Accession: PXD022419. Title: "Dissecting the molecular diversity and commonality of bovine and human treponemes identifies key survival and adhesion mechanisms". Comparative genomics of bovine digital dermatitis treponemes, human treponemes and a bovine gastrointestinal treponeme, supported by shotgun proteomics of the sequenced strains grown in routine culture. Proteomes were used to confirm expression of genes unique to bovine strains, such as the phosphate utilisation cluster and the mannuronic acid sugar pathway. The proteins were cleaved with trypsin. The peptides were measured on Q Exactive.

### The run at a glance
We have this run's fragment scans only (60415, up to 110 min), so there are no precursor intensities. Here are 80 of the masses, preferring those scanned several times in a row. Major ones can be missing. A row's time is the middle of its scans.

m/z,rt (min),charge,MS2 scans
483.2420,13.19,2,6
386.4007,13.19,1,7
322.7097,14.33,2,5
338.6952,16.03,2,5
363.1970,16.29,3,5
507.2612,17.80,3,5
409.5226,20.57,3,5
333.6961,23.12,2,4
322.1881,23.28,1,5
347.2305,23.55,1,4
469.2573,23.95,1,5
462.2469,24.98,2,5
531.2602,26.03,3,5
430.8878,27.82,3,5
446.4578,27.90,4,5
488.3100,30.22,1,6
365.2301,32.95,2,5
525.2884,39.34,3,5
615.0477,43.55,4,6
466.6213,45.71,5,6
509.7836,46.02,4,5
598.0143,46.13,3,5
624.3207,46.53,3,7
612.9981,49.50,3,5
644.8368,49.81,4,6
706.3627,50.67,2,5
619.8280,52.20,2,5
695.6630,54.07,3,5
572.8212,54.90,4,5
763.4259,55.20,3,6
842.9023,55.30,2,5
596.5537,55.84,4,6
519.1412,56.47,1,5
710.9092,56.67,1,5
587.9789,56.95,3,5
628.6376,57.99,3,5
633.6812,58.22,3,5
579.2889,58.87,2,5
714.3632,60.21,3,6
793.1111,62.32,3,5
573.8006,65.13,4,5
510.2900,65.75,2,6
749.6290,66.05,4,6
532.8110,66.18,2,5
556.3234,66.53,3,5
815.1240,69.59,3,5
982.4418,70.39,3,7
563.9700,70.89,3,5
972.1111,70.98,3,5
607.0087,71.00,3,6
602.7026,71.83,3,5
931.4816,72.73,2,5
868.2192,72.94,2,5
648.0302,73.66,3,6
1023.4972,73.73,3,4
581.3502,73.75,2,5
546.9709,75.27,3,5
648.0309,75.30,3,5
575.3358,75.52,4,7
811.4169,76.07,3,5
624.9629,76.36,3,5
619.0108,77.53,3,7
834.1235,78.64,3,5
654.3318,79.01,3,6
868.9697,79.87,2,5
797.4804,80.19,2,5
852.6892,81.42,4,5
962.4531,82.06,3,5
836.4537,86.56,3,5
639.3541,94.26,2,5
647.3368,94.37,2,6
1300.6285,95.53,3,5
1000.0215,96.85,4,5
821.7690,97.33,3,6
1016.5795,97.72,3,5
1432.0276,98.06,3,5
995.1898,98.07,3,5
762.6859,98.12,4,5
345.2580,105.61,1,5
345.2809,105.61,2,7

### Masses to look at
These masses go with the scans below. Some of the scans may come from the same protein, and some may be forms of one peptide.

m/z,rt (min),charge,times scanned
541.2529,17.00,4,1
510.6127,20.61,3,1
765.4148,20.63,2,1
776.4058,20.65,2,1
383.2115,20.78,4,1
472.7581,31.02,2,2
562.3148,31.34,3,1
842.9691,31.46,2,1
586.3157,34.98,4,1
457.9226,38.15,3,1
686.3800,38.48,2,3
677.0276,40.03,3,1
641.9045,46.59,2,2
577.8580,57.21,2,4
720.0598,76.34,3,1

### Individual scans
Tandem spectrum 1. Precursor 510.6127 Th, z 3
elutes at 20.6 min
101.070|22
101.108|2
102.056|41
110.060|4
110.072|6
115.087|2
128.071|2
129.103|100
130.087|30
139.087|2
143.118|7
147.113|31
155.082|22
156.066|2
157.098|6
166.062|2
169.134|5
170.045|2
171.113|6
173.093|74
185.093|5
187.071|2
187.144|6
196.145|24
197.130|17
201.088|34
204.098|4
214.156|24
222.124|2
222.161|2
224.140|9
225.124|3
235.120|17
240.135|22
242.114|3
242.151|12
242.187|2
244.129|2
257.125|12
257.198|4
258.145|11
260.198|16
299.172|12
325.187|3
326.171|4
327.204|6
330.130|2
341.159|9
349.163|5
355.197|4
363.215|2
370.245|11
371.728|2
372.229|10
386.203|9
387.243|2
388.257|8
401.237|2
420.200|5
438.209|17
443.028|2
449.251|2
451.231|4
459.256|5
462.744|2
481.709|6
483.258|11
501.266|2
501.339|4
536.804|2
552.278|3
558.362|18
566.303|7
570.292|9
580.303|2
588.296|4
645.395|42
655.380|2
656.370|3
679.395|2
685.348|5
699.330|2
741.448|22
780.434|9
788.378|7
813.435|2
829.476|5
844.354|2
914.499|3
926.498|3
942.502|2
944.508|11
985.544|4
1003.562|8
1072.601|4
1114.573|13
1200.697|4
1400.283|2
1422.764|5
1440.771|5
Peptide: AEEKKDSPSGIQIK - almost certain
Protein: Leucine-rich repeat domain-containing protein (TPHV1_130036, A0A0B7GRF2, Treponema phagedenis)
Ions assigned: 147.113 y(1), 260.198 y(2), 388.257 y(3), 501.339 y(4), 558.362 y(5), 645.395 y(6), 371.728 y(7)^2, 829.476 y(8), 944.508 y(9), 1072.601 y(10), 536.804 y(10)^2, 1200.697 y(11), 201.088 b(2), 330.130 b(3), 788.378 b(7), 129.103 y(1)-H2O, 130.087 y(1)-NH3, 242.187 y(2)-H2O, 370.245 y(3)-H2O, 363.215 y(7)-NH3^2, 926.498 y(9)-H2O, 656.370 y(12)-H2O^2, 1440.771 y(13)-H2O, 173.093 a(2), 240.135 internal SGI-H2O, 242.114 internal PSG, 258.145 internal SGI, 299.172 internal GIQ, 355.197 internal PSGI, 386.203 internal SGIQ, 459.256 internal KKDS, 483.258 internal PSGIQ, 501.266 internal EKKD, 101.070 imm Q, 101.108 imm K, 102.056 imm E

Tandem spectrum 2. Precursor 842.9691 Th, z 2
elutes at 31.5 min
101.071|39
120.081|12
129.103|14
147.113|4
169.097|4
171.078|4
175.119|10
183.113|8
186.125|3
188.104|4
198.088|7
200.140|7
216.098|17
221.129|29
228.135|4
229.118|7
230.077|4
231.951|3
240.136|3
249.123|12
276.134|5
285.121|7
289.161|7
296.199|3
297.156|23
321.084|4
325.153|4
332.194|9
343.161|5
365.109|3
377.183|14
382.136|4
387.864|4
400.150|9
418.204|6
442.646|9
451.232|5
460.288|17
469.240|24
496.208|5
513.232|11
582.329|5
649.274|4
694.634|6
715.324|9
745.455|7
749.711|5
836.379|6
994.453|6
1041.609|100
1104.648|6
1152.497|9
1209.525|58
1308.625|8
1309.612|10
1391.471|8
Peptide: IDNTSLPAQTAIKGQK - highly likely
Protein: Leucine-rich repeat domain-containing protein (TPHV1_130036, A0A0B7GRF2, Treponema phagedenis)
Ions assigned: 147.113 y(1), 332.194 y(3), 460.288 y(4), 745.455 y(7), 1041.609 y(10), 229.118 b(2), 343.161 b(3), 129.103 y(1)-H2O, 325.153 b(3)-H2O, 513.232 b(5)-H2O, 297.156 internal PAQ, 469.240 internal PAQTA, 582.329 internal PAQTAI, 101.071 imm Q

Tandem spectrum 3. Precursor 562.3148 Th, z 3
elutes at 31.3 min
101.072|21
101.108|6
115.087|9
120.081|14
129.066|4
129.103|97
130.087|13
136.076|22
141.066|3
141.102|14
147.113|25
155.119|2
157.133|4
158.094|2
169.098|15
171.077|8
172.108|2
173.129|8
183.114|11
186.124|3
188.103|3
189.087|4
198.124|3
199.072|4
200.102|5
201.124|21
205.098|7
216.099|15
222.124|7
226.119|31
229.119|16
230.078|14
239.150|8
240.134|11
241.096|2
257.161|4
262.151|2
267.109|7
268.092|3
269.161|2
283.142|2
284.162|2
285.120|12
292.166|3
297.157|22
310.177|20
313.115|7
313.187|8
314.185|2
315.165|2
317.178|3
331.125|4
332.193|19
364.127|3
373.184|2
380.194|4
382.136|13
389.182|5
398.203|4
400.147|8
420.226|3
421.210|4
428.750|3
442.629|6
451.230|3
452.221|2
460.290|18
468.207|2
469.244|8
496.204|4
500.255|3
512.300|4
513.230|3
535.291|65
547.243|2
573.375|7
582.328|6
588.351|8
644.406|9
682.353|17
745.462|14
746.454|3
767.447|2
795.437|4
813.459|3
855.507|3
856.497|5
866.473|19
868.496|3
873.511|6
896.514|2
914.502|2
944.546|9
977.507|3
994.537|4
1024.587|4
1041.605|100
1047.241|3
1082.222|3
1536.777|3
The same neutral mass as scan 2, in a different charge state and at about the same time. Recurring here: that scan's b(2), y(1), y(3), y(4), y(7) and y(10).
Peptide: IDNTSLPAQTAIKGQK - almost certain
Protein: Leucine-rich repeat domain-containing protein (TPHV1_130036, A0A0B7GRF2, Treponema phagedenis)
Ions assigned: 147.113 y(1), 332.193 y(3), 460.290 y(4), 573.375 y(5), 644.406 y(6), 745.462 y(7), 873.511 y(8), 944.546 y(9), 1041.605 y(10), 229.119 b(2), 129.103 y(1)-H2O, 130.087 y(1)-NH3, 257.161 y(2)-H2O, 314.185 y(3)-H2O, 855.507 y(8)-H2O, 856.497 y(8)-NH3, 428.750 y(8)-NH3^2, 1024.587 y(10)-NH3, 512.300 y(10)-H2O^2, 513.230 b(5)-H2O, 201.124 a(2), 315.165 a(3), 297.157 internal PAQ, 313.115 internal DNT-H2O, 331.125 internal DNT, 398.203 internal PAQT, 469.244 internal PAQTA, 582.328 internal PAQTAI, 101.072 imm Q, 101.108 imm K

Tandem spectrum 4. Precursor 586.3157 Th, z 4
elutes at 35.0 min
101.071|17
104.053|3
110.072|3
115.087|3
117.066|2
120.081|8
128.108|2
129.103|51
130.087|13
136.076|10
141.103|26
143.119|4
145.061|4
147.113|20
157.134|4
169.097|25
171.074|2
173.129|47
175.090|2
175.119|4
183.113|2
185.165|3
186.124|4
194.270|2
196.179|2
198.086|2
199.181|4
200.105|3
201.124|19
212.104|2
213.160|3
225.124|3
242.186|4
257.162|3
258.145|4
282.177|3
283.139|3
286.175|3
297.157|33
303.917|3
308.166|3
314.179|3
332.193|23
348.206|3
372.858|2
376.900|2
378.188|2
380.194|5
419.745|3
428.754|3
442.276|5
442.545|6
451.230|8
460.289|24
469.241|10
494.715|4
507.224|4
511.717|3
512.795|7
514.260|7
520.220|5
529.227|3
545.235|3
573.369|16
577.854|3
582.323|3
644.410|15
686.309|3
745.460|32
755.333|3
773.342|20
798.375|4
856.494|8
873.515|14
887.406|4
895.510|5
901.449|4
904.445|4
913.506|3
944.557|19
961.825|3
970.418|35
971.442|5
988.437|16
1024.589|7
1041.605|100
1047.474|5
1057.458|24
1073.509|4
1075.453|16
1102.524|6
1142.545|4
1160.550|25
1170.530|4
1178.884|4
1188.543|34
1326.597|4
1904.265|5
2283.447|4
Relative to scan 2, the neutral mass is about 657.31 Da heavier. Shared peaks include scan 2's y(1), y(3), y(4), y(7) and y(10).
Peptide: ISGDERIDNTSLPAQTAIKGQK - almost certain
Protein: Leucine-rich repeat domain-containing protein (TPHV1_130036, A0A0B7GRF2, Treponema phagedenis)
Ions assigned: 147.113 y(1), 332.193 y(3), 460.289 y(4), 573.369 y(5), 644.410 y(6), 745.460 y(7), 873.515 y(8), 944.557 y(9), 1041.605 y(10), 577.854 y(11)^2, 201.124 b(2), 258.145 b(3), 1188.543 b(11), 129.103 y(1)-H2O, 130.087 y(1)-NH3, 257.162 y(2)-H2O, 442.276 y(4)-H2O, 856.494 y(8)-NH3, 428.754 y(8)-NH3^2, 1024.589 y(10)-NH3, 512.795 y(10)-NH3^2, 183.113 b(2)-H2O, 1170.530 b(11)-H2O, 173.129 a(2), 1160.550 a(11), 117.066 internal SG-CO, 141.103 internal PA-CO, 145.061 internal SG, 169.097 internal PA, 186.124 internal KG, 200.105 internal AQ, 242.186 internal IK, 286.175 internal TAI, 297.157 internal PAQ, 469.241 internal PAQTA, 514.260 internal DERI, 582.323 internal PAQTAI, 101.071 imm Q

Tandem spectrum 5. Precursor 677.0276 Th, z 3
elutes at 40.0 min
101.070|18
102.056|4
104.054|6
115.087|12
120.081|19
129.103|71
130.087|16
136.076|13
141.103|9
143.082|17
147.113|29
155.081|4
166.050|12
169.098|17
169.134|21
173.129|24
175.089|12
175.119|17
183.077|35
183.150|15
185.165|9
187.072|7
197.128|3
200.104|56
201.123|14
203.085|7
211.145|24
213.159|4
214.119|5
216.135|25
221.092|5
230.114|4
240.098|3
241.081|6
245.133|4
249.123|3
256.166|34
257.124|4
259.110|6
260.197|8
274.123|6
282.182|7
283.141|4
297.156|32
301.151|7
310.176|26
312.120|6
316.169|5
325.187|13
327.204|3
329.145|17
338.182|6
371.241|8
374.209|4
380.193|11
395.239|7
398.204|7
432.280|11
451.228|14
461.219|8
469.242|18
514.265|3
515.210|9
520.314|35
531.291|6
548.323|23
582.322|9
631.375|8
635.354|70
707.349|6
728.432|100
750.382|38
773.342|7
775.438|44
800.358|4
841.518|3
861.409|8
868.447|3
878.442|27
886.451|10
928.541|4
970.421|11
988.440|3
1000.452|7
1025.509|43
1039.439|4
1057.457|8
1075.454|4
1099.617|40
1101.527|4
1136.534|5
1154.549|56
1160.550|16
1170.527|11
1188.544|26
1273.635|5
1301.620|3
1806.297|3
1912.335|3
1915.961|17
Compared with scan 4, the neutral mass is about 313.17 Da lighter. The peaks in common include scan 4's b(2), b(11) and y(1). Shifted by that mass: that scan's y(5) to 260.197 (y(2) here), y(7) to 432.280 (y(4) here), y(9) to 631.375 (y(6) here), y(10) to 728.432 (y(7) here).
Peptide: ISGDERIDNTSLPAQTAIK - almost certain
Protein: Leucine-rich repeat domain-containing protein (TPHV1_130036, A0A0B7GRF2, Treponema phagedenis)
Ions assigned: 147.113 y(1), 260.197 y(2), 432.280 y(4), 631.375 y(6), 728.432 y(7), 841.518 y(8), 928.541 y(9), 886.451 y(16)^2, 1915.961 y(18), 201.123 b(2), 1000.452 b(9), 1101.527 b(10), 1188.544 b(11), 1301.620 b(12), 129.103 y(1)-H2O, 130.087 y(1)-NH3, 1170.527 b(11)-H2O, 173.129 a(2), 1160.550 a(11), 1273.635 a(12), 101.070 imm Q, 102.056 imm E

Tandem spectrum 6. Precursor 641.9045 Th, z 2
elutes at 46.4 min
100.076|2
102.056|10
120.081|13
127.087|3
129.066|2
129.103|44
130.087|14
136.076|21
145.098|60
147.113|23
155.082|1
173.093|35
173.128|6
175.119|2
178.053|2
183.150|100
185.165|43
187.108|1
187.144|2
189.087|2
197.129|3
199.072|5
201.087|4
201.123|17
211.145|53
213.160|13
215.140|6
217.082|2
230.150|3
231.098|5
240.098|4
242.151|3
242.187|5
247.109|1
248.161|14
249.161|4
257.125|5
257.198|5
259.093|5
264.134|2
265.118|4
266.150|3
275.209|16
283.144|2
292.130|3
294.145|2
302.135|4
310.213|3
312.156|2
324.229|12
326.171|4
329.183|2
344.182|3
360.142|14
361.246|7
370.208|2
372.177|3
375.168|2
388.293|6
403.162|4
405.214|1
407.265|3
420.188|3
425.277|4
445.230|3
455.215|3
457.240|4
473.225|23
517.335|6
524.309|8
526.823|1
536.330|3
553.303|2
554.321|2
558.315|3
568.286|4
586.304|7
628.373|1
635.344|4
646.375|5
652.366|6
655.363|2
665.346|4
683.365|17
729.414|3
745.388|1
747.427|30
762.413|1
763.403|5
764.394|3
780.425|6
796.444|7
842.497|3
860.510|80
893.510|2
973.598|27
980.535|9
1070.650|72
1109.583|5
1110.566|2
Peptide: VLPILTEEIKK - almost certain
Protein: Electron transfer flavoprotein subunit alpha (etfA, A0A0B7GWC8, Treponema phagedenis)
Ions assigned: 147.113 y(1), 275.209 y(2), 388.293 y(3), 517.335 y(4), 646.375 y(5), 747.427 y(6), 860.510 y(7), 973.598 y(8), 1070.650 y(9), 213.160 b(2), 310.213 b(3), 129.103 y(1)-H2O, 130.087 y(1)-NH3, 257.198 y(2)-H2O, 628.373 y(5)-H2O, 729.414 y(6)-H2O, 842.497 y(7)-H2O, 526.823 y(9)-H2O^2, 185.165 a(2), 324.229 internal LPI, 326.171 internal LTE-H2O, 344.182 internal LTE, 360.142 internal TEE, 372.177 internal EEI, 425.277 internal PILT, 473.225 internal LTEE, 554.321 internal PILTE, 683.365 internal PILTEE, 102.056 imm E
Probable second peptide in the scan: TAESLQQYLTK, 2+, precursor 641.34. Ions: 173.093 b(2), 248.161 y(2), 302.135 b(3), 361.246 y(3), 524.309 y(4), 652.366 y(5), 780.425 y(6), 893.510 y(7), 1109.583 y(9)

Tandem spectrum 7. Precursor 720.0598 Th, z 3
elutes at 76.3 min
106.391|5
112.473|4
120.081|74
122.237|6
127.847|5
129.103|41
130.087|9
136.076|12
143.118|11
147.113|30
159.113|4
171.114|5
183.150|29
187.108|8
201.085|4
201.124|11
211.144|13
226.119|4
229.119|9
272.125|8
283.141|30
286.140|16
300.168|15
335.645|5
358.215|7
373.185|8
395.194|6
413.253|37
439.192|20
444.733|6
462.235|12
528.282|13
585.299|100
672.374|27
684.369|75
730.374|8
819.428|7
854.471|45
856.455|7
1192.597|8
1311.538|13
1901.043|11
Peptide: DKFAPIFSVADLGIVGDLH(+15.99)K - highly likely
Protein: Electron transfer flavoprotein subunit alpha (etfA, A0A0B7GWC8, Treponema phagedenis)
Ions assigned: 147.113 y(1), 300.168 y(2), 413.253 y(3), 528.282 y(4), 585.299 y(5), 684.369 y(6), 854.471 y(8), 462.235 b(4), 672.374 b(6), 129.103 y(1)-H2O, 130.087 y(1)-NH3, 283.141 y(2)-NH3, 226.119 b(2)-H2O, 373.185 b(3)-H2O, 444.733 b(8)-H2O^2, 143.118 internal VA-CO, 159.113 internal SV-CO, 171.114 internal VA, 183.150 internal PI-CO, 187.108 internal SV, 201.124 internal DL-CO, 211.144 internal PI, 229.119 internal DL, 272.125 internal VGD, 286.140 internal VAD, 358.215 internal PIF, 439.192 internal GDLH(+15.99), 120.081 imm F

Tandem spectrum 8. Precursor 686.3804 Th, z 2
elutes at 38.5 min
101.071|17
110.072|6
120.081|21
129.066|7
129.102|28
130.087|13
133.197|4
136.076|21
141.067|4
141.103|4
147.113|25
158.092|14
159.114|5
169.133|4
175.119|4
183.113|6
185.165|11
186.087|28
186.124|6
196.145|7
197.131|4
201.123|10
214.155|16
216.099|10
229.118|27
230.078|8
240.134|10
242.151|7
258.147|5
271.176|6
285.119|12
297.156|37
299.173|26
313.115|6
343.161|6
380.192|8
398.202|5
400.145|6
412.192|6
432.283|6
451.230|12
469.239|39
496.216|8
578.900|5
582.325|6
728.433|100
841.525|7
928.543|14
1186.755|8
Compared with scan 3, the neutral mass is about 313.18 Da lighter. Recurring here: scan 3's b(2) and y(1). Shifted by that mass: scan 3's y(7) to 432.283 (y(4) here), y(10) to 728.433 (y(7) here).
Peptide: IDNTSLPAQTAIK - almost certain
Protein: Leucine-rich repeat domain-containing protein (TPHV1_130036, A0A0B7GRF2, Treponema phagedenis)
Ions assigned: 147.113 y(1), 432.283 y(4), 728.433 y(7), 841.525 y(8), 928.543 y(9), 229.118 b(2), 343.161 b(3), 129.102 y(1)-H2O, 130.087 y(1)-NH3, 201.123 a(2), 297.156 internal PAQ, 398.202 internal PAQT, 469.239 internal PAQTA, 582.325 internal PAQTAI, 101.071 imm Q

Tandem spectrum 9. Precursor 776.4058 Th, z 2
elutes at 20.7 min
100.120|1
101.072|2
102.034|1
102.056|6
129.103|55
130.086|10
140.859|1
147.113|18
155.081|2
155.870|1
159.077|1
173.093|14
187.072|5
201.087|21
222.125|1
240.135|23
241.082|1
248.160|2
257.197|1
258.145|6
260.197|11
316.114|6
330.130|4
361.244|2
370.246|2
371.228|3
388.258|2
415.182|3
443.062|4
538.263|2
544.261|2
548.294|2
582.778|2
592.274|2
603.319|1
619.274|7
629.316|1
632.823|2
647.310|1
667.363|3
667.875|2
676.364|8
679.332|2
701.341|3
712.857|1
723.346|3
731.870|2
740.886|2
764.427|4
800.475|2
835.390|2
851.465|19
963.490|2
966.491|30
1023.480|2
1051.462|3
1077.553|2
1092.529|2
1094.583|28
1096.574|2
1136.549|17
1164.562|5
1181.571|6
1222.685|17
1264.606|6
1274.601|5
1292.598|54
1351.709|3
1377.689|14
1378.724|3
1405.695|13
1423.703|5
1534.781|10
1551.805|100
Peptide: no confident match

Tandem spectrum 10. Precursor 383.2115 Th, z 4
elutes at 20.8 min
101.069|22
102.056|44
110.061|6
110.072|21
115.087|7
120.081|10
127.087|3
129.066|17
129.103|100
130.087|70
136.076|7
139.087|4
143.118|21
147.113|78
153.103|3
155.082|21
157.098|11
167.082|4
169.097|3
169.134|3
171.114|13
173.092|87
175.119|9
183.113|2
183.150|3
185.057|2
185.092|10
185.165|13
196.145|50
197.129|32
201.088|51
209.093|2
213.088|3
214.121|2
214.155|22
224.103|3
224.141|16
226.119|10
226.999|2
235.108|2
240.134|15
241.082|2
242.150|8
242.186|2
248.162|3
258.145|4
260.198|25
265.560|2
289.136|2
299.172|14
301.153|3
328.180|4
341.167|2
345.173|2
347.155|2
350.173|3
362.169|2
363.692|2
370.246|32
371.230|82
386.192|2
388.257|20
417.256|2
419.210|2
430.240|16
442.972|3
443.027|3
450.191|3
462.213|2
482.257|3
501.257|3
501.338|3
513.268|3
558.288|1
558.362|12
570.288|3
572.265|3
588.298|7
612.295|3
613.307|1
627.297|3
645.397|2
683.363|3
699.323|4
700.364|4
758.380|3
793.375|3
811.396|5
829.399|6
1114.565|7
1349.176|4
Same neutral mass as scan 1, at another charge and at about the same time. Recurring here: scan 1's b(2), y(1), y(2), y(3), y(4), y(5) and y(6).
Peptide: AEEKKDSPSGIQIK - almost certain
Protein: Leucine-rich repeat domain-containing protein (TPHV1_130036, A0A0B7GRF2, Treponema phagedenis)
Ions assigned: 147.113 y(1), 260.198 y(2), 388.257 y(3), 501.338 y(4), 558.362 y(5), 645.397 y(6), 201.088 b(2), 129.103 y(1)-H2O, 130.087 y(1)-NH3, 242.186 y(2)-H2O, 370.246 y(3)-H2O, 371.230 y(3)-NH3, 683.363 b(13)-H2O^2, 173.092 a(2), 240.134 internal SGI-H2O, 258.145 internal SGI, 299.172 internal GIQ, 102.056 imm E

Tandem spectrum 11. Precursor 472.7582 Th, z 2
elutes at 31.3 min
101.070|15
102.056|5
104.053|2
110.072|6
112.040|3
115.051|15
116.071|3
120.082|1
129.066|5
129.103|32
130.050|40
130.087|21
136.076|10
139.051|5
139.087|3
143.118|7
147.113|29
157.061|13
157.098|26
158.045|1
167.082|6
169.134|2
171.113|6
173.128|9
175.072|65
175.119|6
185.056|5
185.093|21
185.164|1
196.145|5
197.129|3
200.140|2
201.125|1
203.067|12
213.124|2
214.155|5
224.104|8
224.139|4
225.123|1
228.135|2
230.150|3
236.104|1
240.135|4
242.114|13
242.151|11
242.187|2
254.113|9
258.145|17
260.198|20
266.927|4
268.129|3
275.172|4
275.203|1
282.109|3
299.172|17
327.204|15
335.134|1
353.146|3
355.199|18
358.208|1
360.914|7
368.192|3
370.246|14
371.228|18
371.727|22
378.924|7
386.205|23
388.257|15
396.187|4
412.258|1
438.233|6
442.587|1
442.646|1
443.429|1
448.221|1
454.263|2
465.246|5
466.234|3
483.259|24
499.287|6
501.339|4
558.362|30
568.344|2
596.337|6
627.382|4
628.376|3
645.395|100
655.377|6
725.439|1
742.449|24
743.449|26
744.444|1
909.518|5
Against scan 1, the neutral mass is about 585.31 Da lighter. The peaks in common include that scan's y(1), y(2), y(3), y(4), y(5), y(6) and y(7)^2. Shifted by that mass: that scan's b(7) to 203.067 (b(2) here).
Peptide: DSPSGIQIK - almost certain
Protein: Leucine-rich repeat domain-containing protein (TPHV1_130036, A0A0B7GRF2, Treponema phagedenis)
Ions assigned: 147.113 y(1), 260.198 y(2), 388.257 y(3), 501.339 y(4), 558.362 y(5), 645.395 y(6), 742.449 y(7), 371.727 y(7)^2, 203.067 b(2), 129.103 y(1)-H2O, 130.087 y(1)-NH3, 242.187 y(2)-H2O, 370.246 y(3)-H2O, 371.228 y(3)-NH3, 627.382 y(6)-H2O, 185.056 b(2)-H2O, 282.109 b(3)-H2O, 175.072 a(2), 143.118 internal GI-CO, 157.098 internal SP-CO, 167.082 internal SP-H2O, 171.113 internal GI, 185.093 internal SP, 214.155 internal IQ-CO, 224.104 internal PSG-H2O, 240.135 internal SGI-H2O, 242.114 internal PSG, 242.151 internal IQ, 258.145 internal SGI, 299.172 internal GIQ, 355.199 internal PSGI, 386.205 internal SGIQ, 412.258 internal GIQI, 483.259 internal PSGIQ, 101.070 imm Q

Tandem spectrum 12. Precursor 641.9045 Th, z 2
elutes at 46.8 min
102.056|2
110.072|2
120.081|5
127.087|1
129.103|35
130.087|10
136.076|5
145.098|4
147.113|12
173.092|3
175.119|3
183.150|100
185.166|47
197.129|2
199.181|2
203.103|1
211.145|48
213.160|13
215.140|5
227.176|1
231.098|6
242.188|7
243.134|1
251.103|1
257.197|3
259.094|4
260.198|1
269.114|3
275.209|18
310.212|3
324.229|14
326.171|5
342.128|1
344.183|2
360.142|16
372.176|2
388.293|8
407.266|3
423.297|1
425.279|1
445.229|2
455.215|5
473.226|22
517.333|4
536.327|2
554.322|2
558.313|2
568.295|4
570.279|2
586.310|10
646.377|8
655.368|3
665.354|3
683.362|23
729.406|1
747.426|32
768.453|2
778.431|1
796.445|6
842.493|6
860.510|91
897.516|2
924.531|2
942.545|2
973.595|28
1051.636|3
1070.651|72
Same precursor as scan 6 and at about the same time. Recurring here: that scan's y(2), y(3), y(4), y(5), y(6), y(7), y(8) and y(9).
Peptide: VLPILTEEIKK - almost certain
Protein: Electron transfer flavoprotein subunit alpha (etfA, A0A0B7GWC8, Treponema phagedenis)
Ions assigned: 147.113 y(1), 275.209 y(2), 388.293 y(3), 517.333 y(4), 646.377 y(5), 747.426 y(6), 860.510 y(7), 973.595 y(8), 1070.651 y(9), 213.160 b(2), 310.212 b(3), 423.297 b(4), 129.103 y(1)-H2O, 130.087 y(1)-NH3, 257.197 y(2)-H2O, 842.493 y(7)-H2O, 185.166 a(2), 183.150 internal LP-CO, 197.129 internal LT-H2O, 199.181 internal IL-CO, 203.103 internal TE-CO, 211.145 internal LP, 215.140 internal LT, 227.176 internal IL, 231.098 internal TE, 242.188 internal IK, 243.134 internal EI, 259.094 internal EE, 324.229 internal LPI, 326.171 internal LTE-H2O, 342.128 internal TEE-H2O, 344.183 internal LTE, 360.142 internal TEE, 372.176 internal EEI, 425.279 internal PILT, 473.226 internal LTEE, 554.322 internal PILTE, 683.362 internal PILTEE, 102.056 imm E

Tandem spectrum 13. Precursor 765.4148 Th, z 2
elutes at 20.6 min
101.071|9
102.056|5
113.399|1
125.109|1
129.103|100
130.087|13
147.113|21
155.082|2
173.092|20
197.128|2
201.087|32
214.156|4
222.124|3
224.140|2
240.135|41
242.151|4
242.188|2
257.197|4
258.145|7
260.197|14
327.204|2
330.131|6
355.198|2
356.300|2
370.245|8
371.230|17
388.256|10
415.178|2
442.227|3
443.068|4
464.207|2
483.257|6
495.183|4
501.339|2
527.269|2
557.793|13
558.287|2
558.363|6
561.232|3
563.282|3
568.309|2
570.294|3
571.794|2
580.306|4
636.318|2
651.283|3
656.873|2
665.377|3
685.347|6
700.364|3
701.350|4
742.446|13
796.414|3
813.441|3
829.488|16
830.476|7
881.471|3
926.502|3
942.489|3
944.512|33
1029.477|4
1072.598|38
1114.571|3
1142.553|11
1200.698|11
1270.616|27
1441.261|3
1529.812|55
Same neutral mass as scan 1, in a different charge state and at about the same time. Shared peaks include that scan's y(2), y(3), y(4), y(5), y(8), y(9), y(10) and y(11).
Peptide: AEEKKDSPSGIQIK - almost certain
Protein: Leucine-rich repeat domain-containing protein (TPHV1_130036, A0A0B7GRF2, Treponema phagedenis)
Ions assigned: 147.113 y(1), 260.197 y(2), 388.256 y(3), 501.339 y(4), 558.363 y(5), 742.446 y(7), 829.488 y(8), 944.512 y(9), 1072.598 y(10), 1200.698 y(11), 665.377 y(12)^2, 201.087 b(2), 330.131 b(3), 701.350 b(6), 1029.477 b(10), 1142.553 b(11), 571.794 b(11)^2, 1270.616 b(12), 129.103 y(1)-H2O, 130.087 y(1)-NH3, 242.188 y(2)-H2O, 370.245 y(3)-H2O, 371.230 y(3)-NH3, 926.502 y(9)-H2O, 568.309 b(5)-H2O, 563.282 b(11)-NH3^2, 173.092 a(2), 1114.571 a(11), 1529.812 precursor, 214.156 internal IQ-CO, 240.135 internal EK-H2O, 242.151 internal IQ, 257.197 internal KK, 258.145 internal EK, 355.198 internal PSGI, 483.257 internal PSGIQ, 101.071 imm Q, 102.056 imm E

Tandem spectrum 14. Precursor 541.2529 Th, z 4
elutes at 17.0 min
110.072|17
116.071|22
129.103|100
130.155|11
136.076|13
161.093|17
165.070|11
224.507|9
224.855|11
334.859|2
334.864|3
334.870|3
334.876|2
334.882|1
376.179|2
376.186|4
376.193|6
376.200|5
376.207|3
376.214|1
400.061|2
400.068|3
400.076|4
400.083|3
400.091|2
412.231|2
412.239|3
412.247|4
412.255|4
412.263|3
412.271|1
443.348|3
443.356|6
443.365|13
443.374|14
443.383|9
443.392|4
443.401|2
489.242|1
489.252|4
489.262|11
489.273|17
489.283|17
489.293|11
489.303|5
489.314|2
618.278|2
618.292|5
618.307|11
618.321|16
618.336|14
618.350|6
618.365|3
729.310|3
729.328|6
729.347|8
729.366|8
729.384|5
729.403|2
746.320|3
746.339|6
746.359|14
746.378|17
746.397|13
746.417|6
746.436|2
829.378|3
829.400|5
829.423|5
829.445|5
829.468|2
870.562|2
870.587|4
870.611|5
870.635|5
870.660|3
Peptide: not identified

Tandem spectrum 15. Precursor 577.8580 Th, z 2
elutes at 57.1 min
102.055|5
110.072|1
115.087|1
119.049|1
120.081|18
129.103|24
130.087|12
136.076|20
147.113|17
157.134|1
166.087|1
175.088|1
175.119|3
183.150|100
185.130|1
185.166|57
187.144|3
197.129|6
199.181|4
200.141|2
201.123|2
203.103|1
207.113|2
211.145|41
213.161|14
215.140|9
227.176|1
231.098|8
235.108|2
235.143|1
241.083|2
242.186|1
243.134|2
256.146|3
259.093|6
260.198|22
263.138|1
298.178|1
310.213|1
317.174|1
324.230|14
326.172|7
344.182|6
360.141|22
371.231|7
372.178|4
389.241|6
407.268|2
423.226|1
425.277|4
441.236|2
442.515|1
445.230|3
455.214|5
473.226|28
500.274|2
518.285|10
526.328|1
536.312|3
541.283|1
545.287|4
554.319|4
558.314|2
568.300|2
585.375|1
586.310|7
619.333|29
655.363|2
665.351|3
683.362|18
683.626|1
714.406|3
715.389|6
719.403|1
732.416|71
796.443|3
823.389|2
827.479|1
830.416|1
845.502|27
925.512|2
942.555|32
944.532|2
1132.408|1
Against scan 6, the neutral mass is about 128.09 Da lighter. The peaks in common include that scan's b(2), b(3) and y(1). Shifted by that mass: scan 6's y(3) to 260.198 (y(2) here), y(4) to 389.241 (y(3) here), y(5) to 518.285 (y(4) here), y(6) to 619.333 (y(5) here), y(7) to 732.416 (y(6) here).
Peptide: VLPILTEEIK - almost certain
Protein: Electron transfer flavoprotein subunit alpha (etfA, A0A0B7GWC8, Treponema phagedenis)
Ions assigned: 147.113 y(1), 260.198 y(2), 389.241 y(3), 518.285 y(4), 619.333 y(5), 732.416 y(6), 845.502 y(7), 942.555 y(8), 213.161 b(2), 310.213 b(3), 129.103 y(1)-H2O, 130.087 y(1)-NH3, 242.186 y(2)-H2O, 371.231 y(3)-H2O, 500.274 y(4)-H2O, 714.406 y(6)-H2O, 715.389 y(6)-NH3, 185.166 a(2), 183.150 internal LP-CO, 187.144 internal LT-CO, 197.129 internal LT-H2O, 199.181 internal IL-CO, 203.103 internal TE-CO, 211.145 internal LP, 215.140 internal LT, 227.176 internal IL, 231.098 internal TE, 241.083 internal EE-H2O, 243.134 internal EI, 259.093 internal EE, 324.230 internal LPI, 326.172 internal LTE-H2O, 344.182 internal LTE, 360.141 internal TEE, 372.178 internal EEI, 425.277 internal PILT, 473.226 internal LTEE, 554.319 internal PILTE, 683.362 internal PILTEE, 102.055 imm E

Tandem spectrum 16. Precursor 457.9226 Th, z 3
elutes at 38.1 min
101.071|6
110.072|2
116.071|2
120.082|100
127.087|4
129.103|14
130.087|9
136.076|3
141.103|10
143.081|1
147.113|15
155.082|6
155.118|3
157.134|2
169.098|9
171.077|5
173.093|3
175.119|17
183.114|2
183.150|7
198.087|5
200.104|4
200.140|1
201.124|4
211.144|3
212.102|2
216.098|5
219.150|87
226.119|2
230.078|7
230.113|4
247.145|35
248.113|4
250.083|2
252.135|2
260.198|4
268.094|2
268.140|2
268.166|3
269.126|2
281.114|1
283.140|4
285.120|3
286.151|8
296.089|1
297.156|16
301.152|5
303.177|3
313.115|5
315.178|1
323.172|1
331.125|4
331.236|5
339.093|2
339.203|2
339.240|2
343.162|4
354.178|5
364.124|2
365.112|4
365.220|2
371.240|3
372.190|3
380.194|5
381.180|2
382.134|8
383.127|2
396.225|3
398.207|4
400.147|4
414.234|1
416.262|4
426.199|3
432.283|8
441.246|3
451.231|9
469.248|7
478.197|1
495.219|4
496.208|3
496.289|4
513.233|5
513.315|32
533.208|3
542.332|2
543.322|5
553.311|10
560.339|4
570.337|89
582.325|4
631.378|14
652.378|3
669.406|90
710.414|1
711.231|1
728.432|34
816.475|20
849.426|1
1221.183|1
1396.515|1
Same neutral mass as scan 8, at another charge and at about the same time. The peaks in common include that scan's b(3), y(1), y(4) and y(7).
Peptide: IDNTSLPAQTAIK - highly likely
Protein: Leucine-rich repeat domain-containing protein (TPHV1_130036, A0A0B7GRF2, Treponema phagedenis)
Ions assigned: 147.113 y(1), 260.198 y(2), 331.236 y(3), 432.283 y(4), 560.339 y(5), 631.378 y(6), 728.432 y(7), 343.162 b(3), 129.103 y(1)-H2O, 130.087 y(1)-NH3, 542.332 y(5)-H2O, 426.199 b(4)-H2O, 513.233 b(5)-H2O, 201.124 a(2), 101.071 imm Q
Probable second peptide in the scan: VFVGPIQR, 2+, precursor 458.28. Ions: 175.119 y(1), 247.145 b(2), 303.177 y(2), 416.262 y(3), 513.315 y(4), 570.337 y(5), 669.406 y(6), 816.475 y(7)

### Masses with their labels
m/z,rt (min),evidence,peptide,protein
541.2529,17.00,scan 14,not assigned,-
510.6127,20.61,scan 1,AEEKKDSPSGIQIK,Leucine-rich repeat domain-containing protein (A0A0B7GRF2)
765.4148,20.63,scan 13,AEEKKDSPSGIQIK,Leucine-rich repeat domain-containing protein (A0A0B7GRF2)
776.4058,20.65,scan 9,not assigned,-
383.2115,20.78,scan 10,AEEKKDSPSGIQIK,Leucine-rich repeat domain-containing protein (A0A0B7GRF2)
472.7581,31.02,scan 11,DSPSGIQIK,Leucine-rich repeat domain-containing protein (A0A0B7GRF2)
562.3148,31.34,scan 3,IDNTSLPAQTAIKGQK,Leucine-rich repeat domain-containing protein (A0A0B7GRF2)
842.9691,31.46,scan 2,IDNTSLPAQTAIKGQK,Leucine-rich repeat domain-containing protein (A0A0B7GRF2)
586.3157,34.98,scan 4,ISGDERIDNTSLPAQTAIKGQK,Leucine-rich repeat domain-containing protein (A0A0B7GRF2)
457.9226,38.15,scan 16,IDNTSLPAQTAIK,Leucine-rich repeat domain-containing protein (A0A0B7GRF2)
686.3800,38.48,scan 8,IDNTSLPAQTAIK,Leucine-rich repeat domain-containing protein (A0A0B7GRF2)
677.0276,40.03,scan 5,ISGDERIDNTSLPAQTAIK,Leucine-rich repeat domain-containing protein (A0A0B7GRF2)
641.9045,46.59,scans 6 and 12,VLPILTEEIKK,etfA
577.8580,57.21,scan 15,VLPILTEEIK,etfA
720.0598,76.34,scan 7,DKFAPIFSVADLGIVGDLH(+15.99)K,etfA

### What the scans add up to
- Scans 1, 2, 3, 4, 5, 8, 10, 11, 13 and 16: 6 peptides of Leucine-rich repeat domain-containing protein (TPHV1_130036, A0A0B7GRF2, Treponema phagedenis). These scans cover residues 37-72 of its 403 residues.
- Scans 6, 7, 12 and 15: 3 peptides of Electron transfer flavoprotein subunit alpha (etfA, A0A0B7GWC8, Treponema phagedenis). These scans cover residues 300-330 of its 335 residues.